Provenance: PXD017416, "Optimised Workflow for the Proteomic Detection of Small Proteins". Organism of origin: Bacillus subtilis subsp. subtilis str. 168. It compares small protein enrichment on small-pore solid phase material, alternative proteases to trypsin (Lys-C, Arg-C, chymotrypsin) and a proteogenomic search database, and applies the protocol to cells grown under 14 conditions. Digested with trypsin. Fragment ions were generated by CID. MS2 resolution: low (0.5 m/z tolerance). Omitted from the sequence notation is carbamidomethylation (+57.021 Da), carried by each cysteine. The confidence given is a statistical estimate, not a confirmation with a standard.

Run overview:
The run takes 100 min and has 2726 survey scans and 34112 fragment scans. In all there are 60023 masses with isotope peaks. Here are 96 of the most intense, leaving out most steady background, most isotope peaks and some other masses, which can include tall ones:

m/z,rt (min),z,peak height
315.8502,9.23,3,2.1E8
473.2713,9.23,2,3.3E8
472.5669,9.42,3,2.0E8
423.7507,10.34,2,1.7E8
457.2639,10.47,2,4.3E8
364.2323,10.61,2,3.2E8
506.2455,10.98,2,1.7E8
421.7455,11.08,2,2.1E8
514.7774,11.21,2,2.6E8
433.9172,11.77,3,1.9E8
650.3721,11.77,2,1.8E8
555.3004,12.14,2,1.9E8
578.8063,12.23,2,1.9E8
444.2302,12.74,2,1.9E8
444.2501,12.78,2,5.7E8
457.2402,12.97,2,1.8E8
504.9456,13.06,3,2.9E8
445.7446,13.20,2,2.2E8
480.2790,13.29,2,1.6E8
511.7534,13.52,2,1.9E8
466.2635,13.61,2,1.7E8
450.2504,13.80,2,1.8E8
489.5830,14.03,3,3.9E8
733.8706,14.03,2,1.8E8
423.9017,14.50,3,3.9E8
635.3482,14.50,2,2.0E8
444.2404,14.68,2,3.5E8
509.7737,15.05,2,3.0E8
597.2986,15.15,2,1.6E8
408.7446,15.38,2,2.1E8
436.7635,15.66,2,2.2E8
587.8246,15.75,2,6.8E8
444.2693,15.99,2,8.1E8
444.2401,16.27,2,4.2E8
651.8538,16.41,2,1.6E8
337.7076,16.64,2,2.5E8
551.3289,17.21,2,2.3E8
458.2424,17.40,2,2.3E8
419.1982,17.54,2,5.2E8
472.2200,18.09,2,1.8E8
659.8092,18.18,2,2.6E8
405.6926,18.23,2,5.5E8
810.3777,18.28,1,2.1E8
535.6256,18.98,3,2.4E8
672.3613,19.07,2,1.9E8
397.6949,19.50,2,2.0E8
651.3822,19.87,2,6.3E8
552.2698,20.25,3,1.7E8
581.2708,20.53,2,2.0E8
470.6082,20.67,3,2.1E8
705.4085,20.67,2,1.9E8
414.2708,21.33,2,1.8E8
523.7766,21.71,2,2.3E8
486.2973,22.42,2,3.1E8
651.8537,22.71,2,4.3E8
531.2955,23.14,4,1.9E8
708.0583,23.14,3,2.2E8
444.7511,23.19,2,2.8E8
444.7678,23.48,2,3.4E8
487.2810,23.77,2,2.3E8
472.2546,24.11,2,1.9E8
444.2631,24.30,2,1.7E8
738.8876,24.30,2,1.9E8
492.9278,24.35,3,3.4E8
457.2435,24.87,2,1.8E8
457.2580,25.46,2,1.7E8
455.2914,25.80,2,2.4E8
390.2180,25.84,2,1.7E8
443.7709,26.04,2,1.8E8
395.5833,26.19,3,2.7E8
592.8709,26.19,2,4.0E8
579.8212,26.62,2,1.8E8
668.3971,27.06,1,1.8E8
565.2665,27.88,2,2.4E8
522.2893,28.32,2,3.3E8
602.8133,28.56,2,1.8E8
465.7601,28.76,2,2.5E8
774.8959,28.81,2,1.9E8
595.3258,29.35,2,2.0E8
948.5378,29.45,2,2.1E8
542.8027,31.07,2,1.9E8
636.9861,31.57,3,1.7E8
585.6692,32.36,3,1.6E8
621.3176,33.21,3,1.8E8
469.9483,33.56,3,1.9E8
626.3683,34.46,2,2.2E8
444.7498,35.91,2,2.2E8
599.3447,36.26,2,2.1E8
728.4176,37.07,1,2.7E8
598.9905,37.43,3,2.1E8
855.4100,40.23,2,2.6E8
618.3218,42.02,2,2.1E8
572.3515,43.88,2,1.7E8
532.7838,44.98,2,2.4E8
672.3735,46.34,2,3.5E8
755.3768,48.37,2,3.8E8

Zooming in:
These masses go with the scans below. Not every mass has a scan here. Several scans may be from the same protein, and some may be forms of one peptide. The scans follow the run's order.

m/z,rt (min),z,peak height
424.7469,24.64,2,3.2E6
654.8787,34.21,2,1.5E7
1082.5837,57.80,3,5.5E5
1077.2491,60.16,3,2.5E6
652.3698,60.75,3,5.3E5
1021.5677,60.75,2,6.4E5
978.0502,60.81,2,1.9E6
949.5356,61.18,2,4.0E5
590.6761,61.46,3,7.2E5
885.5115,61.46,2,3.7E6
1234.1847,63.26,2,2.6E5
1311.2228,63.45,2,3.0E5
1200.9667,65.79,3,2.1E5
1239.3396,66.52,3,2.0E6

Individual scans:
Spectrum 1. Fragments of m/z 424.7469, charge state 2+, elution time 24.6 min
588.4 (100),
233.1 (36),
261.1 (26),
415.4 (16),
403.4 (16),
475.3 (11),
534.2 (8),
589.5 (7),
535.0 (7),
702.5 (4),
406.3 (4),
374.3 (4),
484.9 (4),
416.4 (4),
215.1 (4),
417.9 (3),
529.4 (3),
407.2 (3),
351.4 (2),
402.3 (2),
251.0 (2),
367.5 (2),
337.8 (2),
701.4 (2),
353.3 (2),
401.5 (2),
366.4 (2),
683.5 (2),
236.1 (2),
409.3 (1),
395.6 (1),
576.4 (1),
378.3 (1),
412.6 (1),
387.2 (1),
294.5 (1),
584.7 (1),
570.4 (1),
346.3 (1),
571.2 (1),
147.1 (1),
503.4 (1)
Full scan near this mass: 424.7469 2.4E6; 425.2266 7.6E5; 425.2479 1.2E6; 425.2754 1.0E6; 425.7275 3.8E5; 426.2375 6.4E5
Match: FIIEQAK
Probability: 98%
From: Thiazole synthase (thiG, O31618)
Assigned peaks: 233.1 = a2+; 261.1 = b2+; 351.4 = y6++; 374.3 = b3+; 475.3 = y4+; 588.4 = y5+; 589.5 = y5+ iso1; 702.5 = b6+

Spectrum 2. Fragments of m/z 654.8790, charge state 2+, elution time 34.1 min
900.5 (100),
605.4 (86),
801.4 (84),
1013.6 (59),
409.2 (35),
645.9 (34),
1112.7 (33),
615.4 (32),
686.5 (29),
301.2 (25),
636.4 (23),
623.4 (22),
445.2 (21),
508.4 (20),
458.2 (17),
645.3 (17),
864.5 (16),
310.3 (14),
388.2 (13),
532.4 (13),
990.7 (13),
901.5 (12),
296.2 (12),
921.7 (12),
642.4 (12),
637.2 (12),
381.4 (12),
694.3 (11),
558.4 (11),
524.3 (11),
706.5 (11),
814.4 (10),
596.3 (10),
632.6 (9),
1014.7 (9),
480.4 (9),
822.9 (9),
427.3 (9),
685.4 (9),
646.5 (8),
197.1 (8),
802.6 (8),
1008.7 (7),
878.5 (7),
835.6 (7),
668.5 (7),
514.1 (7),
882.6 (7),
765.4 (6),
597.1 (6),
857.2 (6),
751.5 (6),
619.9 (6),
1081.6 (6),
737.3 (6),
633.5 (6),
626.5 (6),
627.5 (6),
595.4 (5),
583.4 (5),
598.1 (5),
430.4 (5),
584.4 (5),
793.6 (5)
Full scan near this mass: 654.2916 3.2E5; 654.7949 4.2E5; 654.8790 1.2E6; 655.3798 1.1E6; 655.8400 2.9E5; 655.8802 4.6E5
Match: none found

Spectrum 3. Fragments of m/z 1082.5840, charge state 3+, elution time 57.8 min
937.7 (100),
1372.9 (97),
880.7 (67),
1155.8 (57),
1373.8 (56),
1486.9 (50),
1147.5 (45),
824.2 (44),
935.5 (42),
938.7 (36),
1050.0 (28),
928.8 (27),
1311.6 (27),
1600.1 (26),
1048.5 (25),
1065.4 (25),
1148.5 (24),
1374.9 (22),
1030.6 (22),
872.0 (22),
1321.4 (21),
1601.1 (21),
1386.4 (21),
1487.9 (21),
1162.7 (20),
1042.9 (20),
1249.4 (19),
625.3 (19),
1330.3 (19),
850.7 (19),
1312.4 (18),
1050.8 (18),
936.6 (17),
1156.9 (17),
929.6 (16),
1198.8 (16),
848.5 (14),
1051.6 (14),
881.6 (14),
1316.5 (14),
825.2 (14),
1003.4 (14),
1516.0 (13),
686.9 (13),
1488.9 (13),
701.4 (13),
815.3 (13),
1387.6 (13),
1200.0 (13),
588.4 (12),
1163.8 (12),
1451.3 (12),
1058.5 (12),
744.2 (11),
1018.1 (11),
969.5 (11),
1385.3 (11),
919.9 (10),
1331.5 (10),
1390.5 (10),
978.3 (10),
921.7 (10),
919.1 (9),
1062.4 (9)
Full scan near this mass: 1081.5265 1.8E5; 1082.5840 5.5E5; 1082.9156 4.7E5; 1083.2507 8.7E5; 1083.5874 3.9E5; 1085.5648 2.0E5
Match: GVHAIM(+15.99)PGASPIGSGQGILNPLNLSFIIEQAK
Probability: 90%
From: Thiazole synthase (thiG, O31618)
Assigned peaks: 588.4 = y5+; 625.3 = b6+; 686.9 = y12++; 701.4 = y6+; 744.2 = y13++; 824.2 = b18++; 848.5 = y7+; 850.7 = b9+; 880.7 = b19++; 935.5 = y8+; 936.6 = y8+ iso1; 937.7 = b20++ or b10+; 978.3 = y18++; 1030.6 = y9-H2O+ or y30+++; 1042.9 = b22++; 1048.5 = y9+; 1050.0 = y20++; 1147.5 = b12+ or b24-H2O++; 1162.7 = y10+; 1163.8 = y10+ iso1; 1198.8 = y23++; 1200.0 = b25++; 1311.6 = y26++; 1372.9 = y12+; 1373.8 = y12+ iso1; 1386.4 = b28++; 1486.9 = y13+; 1487.9 = y13+ iso1; 1600.1 = y14+; 1601.1 = y14+ iso1

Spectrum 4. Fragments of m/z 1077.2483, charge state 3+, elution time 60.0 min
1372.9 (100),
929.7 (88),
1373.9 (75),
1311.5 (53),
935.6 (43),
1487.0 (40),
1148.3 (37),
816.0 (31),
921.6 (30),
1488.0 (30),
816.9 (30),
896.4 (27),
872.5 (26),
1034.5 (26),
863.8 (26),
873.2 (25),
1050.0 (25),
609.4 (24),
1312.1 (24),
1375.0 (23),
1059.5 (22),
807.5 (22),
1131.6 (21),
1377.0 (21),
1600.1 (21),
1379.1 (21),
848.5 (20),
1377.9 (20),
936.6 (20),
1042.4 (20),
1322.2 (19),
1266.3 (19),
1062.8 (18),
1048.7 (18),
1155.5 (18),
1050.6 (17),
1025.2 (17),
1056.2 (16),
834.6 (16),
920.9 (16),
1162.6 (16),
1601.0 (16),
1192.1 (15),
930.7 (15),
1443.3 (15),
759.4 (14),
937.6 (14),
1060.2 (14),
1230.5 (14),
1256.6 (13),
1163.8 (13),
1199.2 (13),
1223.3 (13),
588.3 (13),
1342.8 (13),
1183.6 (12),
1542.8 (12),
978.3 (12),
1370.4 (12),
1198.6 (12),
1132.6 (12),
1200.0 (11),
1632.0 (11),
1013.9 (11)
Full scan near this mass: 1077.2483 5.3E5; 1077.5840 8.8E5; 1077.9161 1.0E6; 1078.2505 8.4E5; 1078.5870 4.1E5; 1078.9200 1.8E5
Relative to scan 3, the neutral mass is about 16.01 Da lighter. The peaks in common include that scan's y7+, y8+, y9+, y10+, y12+, y13+, y14+ and y26++. Shifted by that mass, divided by the ion's charge: that scan's b6+ to 609.4, b9+ to 834.6, b18++ to 816.0.
Match: GVHAIMPGASPIGSGQGILNPLNLSFIIEQAK
Probability: 99%
From: Thiazole synthase (thiG, O31618)
Assigned peaks: 588.3 = y5+; 609.4 = b6+; 759.4 = b17++; 816.0 = b18++; 834.6 = b9+; 848.5 = y7+; 863.8 = b19-H2O++; 921.6 = b10+; 929.7 = b20++; 935.6 = y8+; 936.6 = y8+ iso1; 978.3 = y18++ or b21++; 1048.7 = y9+; 1148.3 = b24++; 1155.5 = y22++; 1162.6 = y10+; 1163.8 = y10+ iso1; 1311.5 = y26++; 1322.2 = b27++; 1372.9 = y12+; 1373.9 = y12+ iso1; 1377.0 = y27++; 1487.0 = y13+; 1488.0 = y13+ iso1; 1542.8 = b31++; 1600.1 = y14+; 1601.0 = y14+ iso1

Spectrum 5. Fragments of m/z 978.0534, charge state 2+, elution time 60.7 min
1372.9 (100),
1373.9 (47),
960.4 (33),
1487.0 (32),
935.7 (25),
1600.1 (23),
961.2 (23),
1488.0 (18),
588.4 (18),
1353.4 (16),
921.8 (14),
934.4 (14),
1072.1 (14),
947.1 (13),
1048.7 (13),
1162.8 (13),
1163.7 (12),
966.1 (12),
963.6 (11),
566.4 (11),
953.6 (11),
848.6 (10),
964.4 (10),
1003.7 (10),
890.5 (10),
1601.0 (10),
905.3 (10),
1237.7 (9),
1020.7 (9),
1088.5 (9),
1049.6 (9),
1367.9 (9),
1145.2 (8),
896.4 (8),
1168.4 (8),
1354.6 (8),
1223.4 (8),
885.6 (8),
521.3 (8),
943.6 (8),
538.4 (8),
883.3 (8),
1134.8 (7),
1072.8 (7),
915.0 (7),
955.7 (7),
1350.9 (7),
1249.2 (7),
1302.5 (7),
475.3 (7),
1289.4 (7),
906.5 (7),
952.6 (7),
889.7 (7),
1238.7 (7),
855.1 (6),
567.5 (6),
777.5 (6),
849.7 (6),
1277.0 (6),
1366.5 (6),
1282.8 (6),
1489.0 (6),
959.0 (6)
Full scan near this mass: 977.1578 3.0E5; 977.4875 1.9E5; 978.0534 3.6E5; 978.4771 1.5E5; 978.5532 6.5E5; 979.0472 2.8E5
Relative to scan 1, the neutral mass is about 1106.61 Da heavier. Shared peaks include that scan's y4+ and y5+. Moved by the same mass: that scan's b2+ to 1367.9 (b13+ here).
Match: GQGILNPLNLSFIIEQAK
Probability: 99%
From: Thiazole synthase (thiG, O31618)
Assigned peaks: 475.3 = y4+; 566.4 = b6-NH3+; 588.4 = y5+; 848.6 = y7+; 849.7 = y7+ iso1; 885.6 = y16++; 889.7 = b9-H2O+; 890.5 = b9-NH3+; 935.7 = y8+; 1003.7 = b10-NH3+; 1020.7 = b10+; 1048.7 = y9+; 1049.6 = y9+ iso1; 1162.8 = y10+; 1163.7 = y10+ iso1; 1237.7 = b12-NH3+; 1238.7 = b12-NH3+ iso1; 1350.9 = b13-NH3+; 1367.9 = b13+; 1372.9 = y12+; 1373.9 = y12+ iso1; 1487.0 = y13+; 1488.0 = y13+ iso1; 1600.1 = y14+; 1601.0 = y14+ iso1

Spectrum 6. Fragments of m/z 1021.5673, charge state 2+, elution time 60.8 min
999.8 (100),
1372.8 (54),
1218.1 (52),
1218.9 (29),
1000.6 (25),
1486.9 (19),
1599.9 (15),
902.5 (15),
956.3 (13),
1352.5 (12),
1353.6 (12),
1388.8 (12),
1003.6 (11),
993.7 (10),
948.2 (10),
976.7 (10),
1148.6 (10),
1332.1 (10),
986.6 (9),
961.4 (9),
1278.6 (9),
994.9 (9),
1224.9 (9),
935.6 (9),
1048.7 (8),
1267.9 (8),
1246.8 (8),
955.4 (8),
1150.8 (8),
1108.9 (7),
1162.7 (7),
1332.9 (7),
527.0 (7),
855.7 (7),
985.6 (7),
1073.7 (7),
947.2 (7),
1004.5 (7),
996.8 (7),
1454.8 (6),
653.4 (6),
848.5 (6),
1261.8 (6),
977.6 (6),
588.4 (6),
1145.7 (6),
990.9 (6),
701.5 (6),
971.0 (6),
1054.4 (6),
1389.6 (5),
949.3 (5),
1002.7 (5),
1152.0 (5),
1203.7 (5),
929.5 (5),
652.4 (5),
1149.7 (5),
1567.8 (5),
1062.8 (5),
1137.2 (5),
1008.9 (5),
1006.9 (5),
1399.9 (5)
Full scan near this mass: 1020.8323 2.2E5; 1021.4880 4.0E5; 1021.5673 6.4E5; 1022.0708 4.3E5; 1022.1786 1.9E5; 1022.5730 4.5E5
Relative to scan 5, this peptide measures about 87.03 Da heavier. Shared peaks include that scan's y5+, y7+, y8+, y9+, y10+, y12+, y13+ and y14+. Shifted by that mass: scan 5's b13+ to 1454.8 (b14+ here).
Match: SGQGILNPLNLSFIIEQAK
Probability: 99%
From: Thiazole synthase (thiG, O31618)
Assigned peaks: 588.4 = y5+; 652.4 = b7-H2O+; 653.4 = b7-NH3+; 701.5 = y6+; 848.5 = y7+; 935.6 = y8+; 1048.7 = y9+; 1145.7 = y10-NH3+; 1162.7 = y10+; 1372.8 = y12+; 1454.8 = b14+; 1486.9 = y13+; 1567.8 = b15+; 1599.9 = y14+

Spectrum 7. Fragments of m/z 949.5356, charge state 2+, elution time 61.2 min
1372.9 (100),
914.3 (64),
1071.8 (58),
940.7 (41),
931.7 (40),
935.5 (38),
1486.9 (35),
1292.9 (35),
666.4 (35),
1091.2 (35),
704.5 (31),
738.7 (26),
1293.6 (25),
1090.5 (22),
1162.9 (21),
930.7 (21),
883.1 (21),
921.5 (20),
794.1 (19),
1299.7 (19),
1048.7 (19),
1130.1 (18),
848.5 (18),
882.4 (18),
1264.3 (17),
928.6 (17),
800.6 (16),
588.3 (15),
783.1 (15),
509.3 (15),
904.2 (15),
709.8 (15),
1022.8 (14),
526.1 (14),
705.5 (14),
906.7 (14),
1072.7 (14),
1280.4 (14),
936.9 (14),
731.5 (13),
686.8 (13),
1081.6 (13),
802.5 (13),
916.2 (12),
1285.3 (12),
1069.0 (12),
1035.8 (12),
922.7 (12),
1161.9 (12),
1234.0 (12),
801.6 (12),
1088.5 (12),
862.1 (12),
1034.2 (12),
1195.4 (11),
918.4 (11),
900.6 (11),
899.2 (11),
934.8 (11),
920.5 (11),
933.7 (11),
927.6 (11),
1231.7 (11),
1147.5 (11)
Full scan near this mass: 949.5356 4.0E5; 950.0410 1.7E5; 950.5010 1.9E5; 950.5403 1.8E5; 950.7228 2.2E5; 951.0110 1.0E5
Compared with scan 5, the neutral mass is about 57.04 Da lighter. The peaks in common include that scan's y5+, y7+, y8+, y9+, y12+ and y13+.
Match: QGILNPLNLSFIIEQAK
Probability: 99%
From: Thiazole synthase (thiG, O31618)
Assigned peaks: 509.3 = b5-NH3+; 588.3 = y5+; 800.6 = y14++; 848.5 = y7+; 935.5 = y8+; 940.7 = prec-H2O++; 1048.7 = y9+; 1372.9 = y12+; 1486.9 = y13+

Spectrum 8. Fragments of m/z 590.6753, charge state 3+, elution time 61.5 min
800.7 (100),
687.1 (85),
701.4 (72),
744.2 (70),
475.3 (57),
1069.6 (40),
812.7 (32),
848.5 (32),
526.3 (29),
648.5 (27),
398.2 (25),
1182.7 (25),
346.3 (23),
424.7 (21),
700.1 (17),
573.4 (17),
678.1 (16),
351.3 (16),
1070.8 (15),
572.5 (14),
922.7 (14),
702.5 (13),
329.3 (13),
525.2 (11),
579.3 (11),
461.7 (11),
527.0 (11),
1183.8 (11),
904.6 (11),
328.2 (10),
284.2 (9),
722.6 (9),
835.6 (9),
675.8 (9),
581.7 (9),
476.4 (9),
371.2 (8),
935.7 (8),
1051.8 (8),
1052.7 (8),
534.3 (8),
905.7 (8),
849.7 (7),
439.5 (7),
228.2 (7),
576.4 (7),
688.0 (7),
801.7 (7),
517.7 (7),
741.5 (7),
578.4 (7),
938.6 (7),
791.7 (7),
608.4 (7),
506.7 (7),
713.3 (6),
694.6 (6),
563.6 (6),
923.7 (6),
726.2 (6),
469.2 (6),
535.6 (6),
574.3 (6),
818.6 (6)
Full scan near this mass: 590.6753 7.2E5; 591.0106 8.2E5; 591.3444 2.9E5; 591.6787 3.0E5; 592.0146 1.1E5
Against scan 7, the neutral mass is about 128.05 Da lighter. Recurring here: that scan's y7+, y8+ and y14++.
Match: GILNPLNLSFIIEQAK
Probability: 99%
From: Thiazole synthase (thiG, O31618)
Assigned peaks: 284.2 = b3+; 328.2 = y3-H2O+; 329.3 = y3-NH3+; 346.3 = y3+; 351.3 = y6++; 398.2 = b4+; 461.7 = b9++; 475.3 = y4+; 476.4 = y4+ iso1; 525.2 = y9++; 526.3 = b10-H2O++; 535.6 = b10++; 581.7 = y10++; 608.4 = b6+; 648.5 = b12++; 678.1 = y12-H2O++; 687.1 = y12++; 701.4 = y6+; 702.5 = y6+ iso1; 722.6 = b7+; 744.2 = y13++; 800.7 = y14++; 812.7 = b15++; 818.6 = b8-NH3+; 835.6 = b8+; 848.5 = y7+; 849.7 = y7+ iso1; 904.6 = b9-H2O+; 905.7 = b9-H2O+ iso1; 922.7 = b9+; 923.7 = b9+ iso1; 935.7 = y8+; 1069.6 = b10+; 1070.8 = b10+ iso1; 1182.7 = b11+; 1183.8 = b11+ iso1

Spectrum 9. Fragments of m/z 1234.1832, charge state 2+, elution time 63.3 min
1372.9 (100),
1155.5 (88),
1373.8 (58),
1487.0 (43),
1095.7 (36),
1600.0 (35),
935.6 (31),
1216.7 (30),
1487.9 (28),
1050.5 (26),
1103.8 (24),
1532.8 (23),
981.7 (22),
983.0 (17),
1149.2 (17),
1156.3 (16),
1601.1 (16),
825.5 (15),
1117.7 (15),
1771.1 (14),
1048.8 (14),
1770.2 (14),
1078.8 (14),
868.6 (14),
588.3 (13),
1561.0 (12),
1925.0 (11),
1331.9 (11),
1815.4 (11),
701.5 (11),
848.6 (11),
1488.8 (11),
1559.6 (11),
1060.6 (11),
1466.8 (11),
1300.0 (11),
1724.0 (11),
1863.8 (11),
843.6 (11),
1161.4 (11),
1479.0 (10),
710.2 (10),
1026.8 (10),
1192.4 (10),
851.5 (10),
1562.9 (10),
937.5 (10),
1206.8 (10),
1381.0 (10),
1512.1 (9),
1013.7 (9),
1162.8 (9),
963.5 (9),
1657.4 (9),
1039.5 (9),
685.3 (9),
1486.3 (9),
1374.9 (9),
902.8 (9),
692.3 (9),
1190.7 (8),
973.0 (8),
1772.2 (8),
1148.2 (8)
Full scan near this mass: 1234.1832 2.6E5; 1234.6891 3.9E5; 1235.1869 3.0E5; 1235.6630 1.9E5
Compared with scan 6, this peptide measures about 425.23 Da heavier. Shared peaks include that scan's y6+, y7+, y8+, y9+, y10+, y12+, y13+ and y14+.
Match: ASPIGSGQGILNPLNLSFIIEQAK
Probability: 99%
From: Thiazole synthase (thiG, O31618)
Assigned peaks: 701.5 = y6+; 848.6 = y7+; 851.5 = b10-NH3+; 868.6 = b10+; 935.6 = y8+; 981.7 = b11+; 1048.8 = y9+; 1095.7 = b12+; 1155.5 = y22++; 1162.8 = y10+; 1372.9 = y12+; 1373.8 = y12+ iso1; 1487.0 = y13+; 1487.9 = y13+ iso1; 1600.0 = y14+; 1601.1 = y14+ iso1; 1770.2 = y16+; 1771.1 = y16+ iso1

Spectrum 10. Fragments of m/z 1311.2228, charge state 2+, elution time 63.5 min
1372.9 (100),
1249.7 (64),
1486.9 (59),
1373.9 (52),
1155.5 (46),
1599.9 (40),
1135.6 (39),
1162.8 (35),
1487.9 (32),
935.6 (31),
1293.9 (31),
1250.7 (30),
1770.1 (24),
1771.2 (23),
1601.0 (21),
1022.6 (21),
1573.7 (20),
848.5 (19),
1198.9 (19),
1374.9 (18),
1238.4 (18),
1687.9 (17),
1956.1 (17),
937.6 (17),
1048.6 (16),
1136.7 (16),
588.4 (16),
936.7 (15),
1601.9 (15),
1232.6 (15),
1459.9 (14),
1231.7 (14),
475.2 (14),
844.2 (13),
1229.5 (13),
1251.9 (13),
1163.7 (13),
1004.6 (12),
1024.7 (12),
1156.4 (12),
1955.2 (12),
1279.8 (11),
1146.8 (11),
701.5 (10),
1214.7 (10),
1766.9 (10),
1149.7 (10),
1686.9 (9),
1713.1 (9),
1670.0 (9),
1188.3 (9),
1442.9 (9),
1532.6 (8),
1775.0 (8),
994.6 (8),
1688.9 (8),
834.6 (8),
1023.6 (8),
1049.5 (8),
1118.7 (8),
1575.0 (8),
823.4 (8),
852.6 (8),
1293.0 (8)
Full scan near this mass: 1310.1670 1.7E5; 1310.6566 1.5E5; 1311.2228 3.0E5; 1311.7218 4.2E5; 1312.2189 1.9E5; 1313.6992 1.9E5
Compared with scan 9, the neutral mass is about 154.08 Da heavier. Shared peaks include scan 9's y8+, y9+, y10+, y12+, y13+, y14+, y16+ and y22++. Shifted by that mass: that scan's b10+ to 1022.6 (b12+ here), b11+ to 1135.6 (b13+ here), b12+ to 1249.7 (b14+ here).
Match: PGASPIGSGQGILNPLNLSFIIEQAK
Probability: 99%
From: Thiazole synthase (thiG, O31618)
Assigned peaks: 475.2 = y4+; 588.4 = y5+; 701.5 = y6+; 848.5 = y7+; 852.6 = b10+; 935.6 = y8+; 936.7 = y8+ iso1; 994.6 = a12+; 1004.6 = b12-H2O+; 1022.6 = b12+; 1023.6 = b12+ iso1; 1048.6 = y9+; 1049.5 = y9+ iso1; 1118.7 = b13-NH3+; 1135.6 = b13+; 1136.7 = b13+ iso1; 1155.5 = y22++; 1162.8 = y10+; 1163.7 = y10+ iso1; 1198.9 = y23++; 1231.7 = b14-H2O+; 1232.6 = b14-NH3+; 1249.7 = b14+; 1250.7 = b14+ iso1; 1372.9 = y12+; 1373.9 = y12+ iso1; 1459.9 = b16+; 1486.9 = y13+; 1487.9 = y13+ iso1; 1599.9 = y14+; 1601.0 = y14+ iso1; 1670.0 = b18-NH3+; 1686.9 = b18+; 1713.1 = y15+; 1770.1 = y16+; 1771.2 = y16+ iso1; 1955.2 = y18+; 1956.1 = y18+ iso1

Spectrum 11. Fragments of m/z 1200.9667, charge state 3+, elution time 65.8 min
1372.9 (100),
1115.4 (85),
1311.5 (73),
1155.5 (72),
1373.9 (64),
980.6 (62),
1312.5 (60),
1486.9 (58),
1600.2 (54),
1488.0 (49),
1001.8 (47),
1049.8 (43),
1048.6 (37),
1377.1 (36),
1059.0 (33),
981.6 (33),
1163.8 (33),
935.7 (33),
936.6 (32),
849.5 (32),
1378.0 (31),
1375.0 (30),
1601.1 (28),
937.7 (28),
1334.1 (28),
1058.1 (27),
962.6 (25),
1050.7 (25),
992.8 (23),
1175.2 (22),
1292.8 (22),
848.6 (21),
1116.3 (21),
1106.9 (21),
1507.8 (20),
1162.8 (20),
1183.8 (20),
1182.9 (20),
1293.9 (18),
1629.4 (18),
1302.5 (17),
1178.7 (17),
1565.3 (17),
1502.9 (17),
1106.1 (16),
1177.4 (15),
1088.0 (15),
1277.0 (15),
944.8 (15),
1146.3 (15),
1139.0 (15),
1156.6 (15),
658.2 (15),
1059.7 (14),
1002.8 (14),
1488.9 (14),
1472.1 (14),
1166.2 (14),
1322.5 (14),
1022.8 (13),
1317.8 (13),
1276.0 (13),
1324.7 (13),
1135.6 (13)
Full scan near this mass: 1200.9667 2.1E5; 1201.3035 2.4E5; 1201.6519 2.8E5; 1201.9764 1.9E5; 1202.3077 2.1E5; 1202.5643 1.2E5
Relative to scan 4, this peptide measures about 371.16 Da heavier. Shared peaks include scan 4's y8+, y9+, y10+, y12+, y13+, y14+, y22++ and y26++. Shifted by that mass, divided by the ion's charge: scan 4's b6+ to 980.6 (b9+ here), b10+ to 1292.8 (b13+ here), b18++ to 1001.8 (b21++ here), b24++ to 1334.1 (b27++ here).
Match: EELGVHAIMPGASPIGSGQGILNPLNLSFIIEQAK
Probability: 90%
From: Thiazole synthase (thiG, O31618)
Assigned peaks: 848.6 = y7+; 849.5 = b8+; 935.7 = y8+; 962.6 = b9-H2O+; 980.6 = b9+; 981.6 = b9+ iso1; 992.8 = b21-H2O++; 1001.8 = b21++; 1048.6 = y9+; 1058.1 = b22++; 1106.9 = y21++; 1115.4 = b23++ or y33+++; 1155.5 = y22++; 1162.8 = y10+; 1163.8 = b24++; 1276.0 = y11+; 1292.8 = b13+; 1293.9 = b13+ iso1; 1302.5 = y26-H2O++; 1311.5 = y26++; 1334.1 = b27++; 1372.9 = y12+; 1373.9 = y12+ iso1; 1377.1 = y27++ or b28++; 1486.9 = y13+; 1488.0 = y13+ iso1; 1502.9 = b15+; 1600.2 = y14+; 1601.1 = y14+ iso1

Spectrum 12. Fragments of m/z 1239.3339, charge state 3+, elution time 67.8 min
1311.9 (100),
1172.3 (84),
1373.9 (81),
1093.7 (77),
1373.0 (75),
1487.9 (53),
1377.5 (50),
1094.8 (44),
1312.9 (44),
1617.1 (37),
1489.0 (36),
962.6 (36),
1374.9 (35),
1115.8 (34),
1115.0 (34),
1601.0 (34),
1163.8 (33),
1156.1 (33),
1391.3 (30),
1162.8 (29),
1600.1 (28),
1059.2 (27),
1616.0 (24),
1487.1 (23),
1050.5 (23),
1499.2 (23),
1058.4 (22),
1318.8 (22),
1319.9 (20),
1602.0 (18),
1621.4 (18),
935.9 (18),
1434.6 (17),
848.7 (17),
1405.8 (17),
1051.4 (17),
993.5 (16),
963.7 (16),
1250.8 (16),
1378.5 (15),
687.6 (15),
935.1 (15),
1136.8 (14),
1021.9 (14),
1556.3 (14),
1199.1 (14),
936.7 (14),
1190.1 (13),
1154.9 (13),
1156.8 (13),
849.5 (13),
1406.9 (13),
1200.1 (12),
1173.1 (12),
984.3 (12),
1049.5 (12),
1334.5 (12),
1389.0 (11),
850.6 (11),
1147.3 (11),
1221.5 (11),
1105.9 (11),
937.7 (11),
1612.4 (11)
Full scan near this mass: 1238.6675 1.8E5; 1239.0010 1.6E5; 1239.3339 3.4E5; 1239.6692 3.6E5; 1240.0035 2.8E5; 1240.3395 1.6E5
Match: LEELGVHAIMPGASPIGSGQGILN(+0.98)PLNLSFIIEQAK picked at isotope +1
Probability: 40%
Runners-up: LEELGVHAIMPGASPIGSGQ(+0.98)GILNPLN(+0.98)LSFIIEQAK 15%; LEELGVHAIMPGASPIGSGQ(+0.98)GILNPLNLSFIIEQAK picked at isotope +1 15%; LEELGVHAIMPGASPIGSGQ(+0.98)GILN(+0.98)PLNLSFIIEQAK 10%; another sequence or form 20%
From: Thiazole synthase (thiG, O31618), if the peptide is right
Assigned peaks (best match): 848.7 = y7+; 962.6 = b9+; 963.7 = b9+ iso1; 1058.4 = b22++; 1093.7 = b10+; 1094.8 = b10+ iso1; 1105.9 = b23-H2O++; 1115.0 = b23++; 1156.1 = y22++; 1162.8 = y10+; 1172.3 = b24++; 1311.9 = y26++; 1318.8 = b13+; 1319.9 = b13+ iso1; 1334.5 = b27++; 1373.0 = y12+; 1373.9 = y12+ iso1; 1377.5 = y27++; 1405.8 = b14+; 1406.9 = b14+ iso1; 1434.6 = b29++; 1487.9 = y13+; 1489.0 = y13+ iso1; 1601.0 = y14+; 1602.0 = y14+ iso1; 1616.0 = b16+ or y32++

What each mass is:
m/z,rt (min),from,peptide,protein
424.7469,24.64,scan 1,FIIEQAK,thiG
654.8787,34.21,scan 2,unknown,-
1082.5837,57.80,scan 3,GVHAIM(+15.99)PGASPIGSGQGILNPLNLSFIIEQAK,thiG
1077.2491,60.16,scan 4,GVHAIMPGASPIGSGQGILNPLNLSFIIEQAK,thiG
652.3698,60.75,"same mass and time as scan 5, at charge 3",GQGILNPLNLSFIIEQAK,thiG
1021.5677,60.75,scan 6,SGQGILNPLNLSFIIEQAK,thiG
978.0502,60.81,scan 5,GQGILNPLNLSFIIEQAK,thiG
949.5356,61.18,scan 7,QGILNPLNLSFIIEQAK,thiG
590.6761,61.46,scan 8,GILNPLNLSFIIEQAK,thiG
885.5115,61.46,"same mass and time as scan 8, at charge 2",GILNPLNLSFIIEQAK,thiG
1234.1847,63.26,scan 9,ASPIGSGQGILNPLNLSFIIEQAK,thiG
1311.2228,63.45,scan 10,PGASPIGSGQGILNPLNLSFIIEQAK,thiG
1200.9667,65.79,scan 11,EELGVHAIMPGASPIGSGQGILNPLNLSFIIEQAK,thiG
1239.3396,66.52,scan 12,LEELGVHAIMPGASPIGSGQGILN(+0.98)PLNLSFIIEQAK picked at isotope +1 (only a guess),"thiG, if the peptide is right"

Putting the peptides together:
- Scans 1, 3, 4, 5, 6, 7, 8, 9, 10 and 11: 9 peptides of Thiazole synthase (thiG, O31618). These scans cover residues 144-178 of its 256 residues. Scan 12 may belong here too.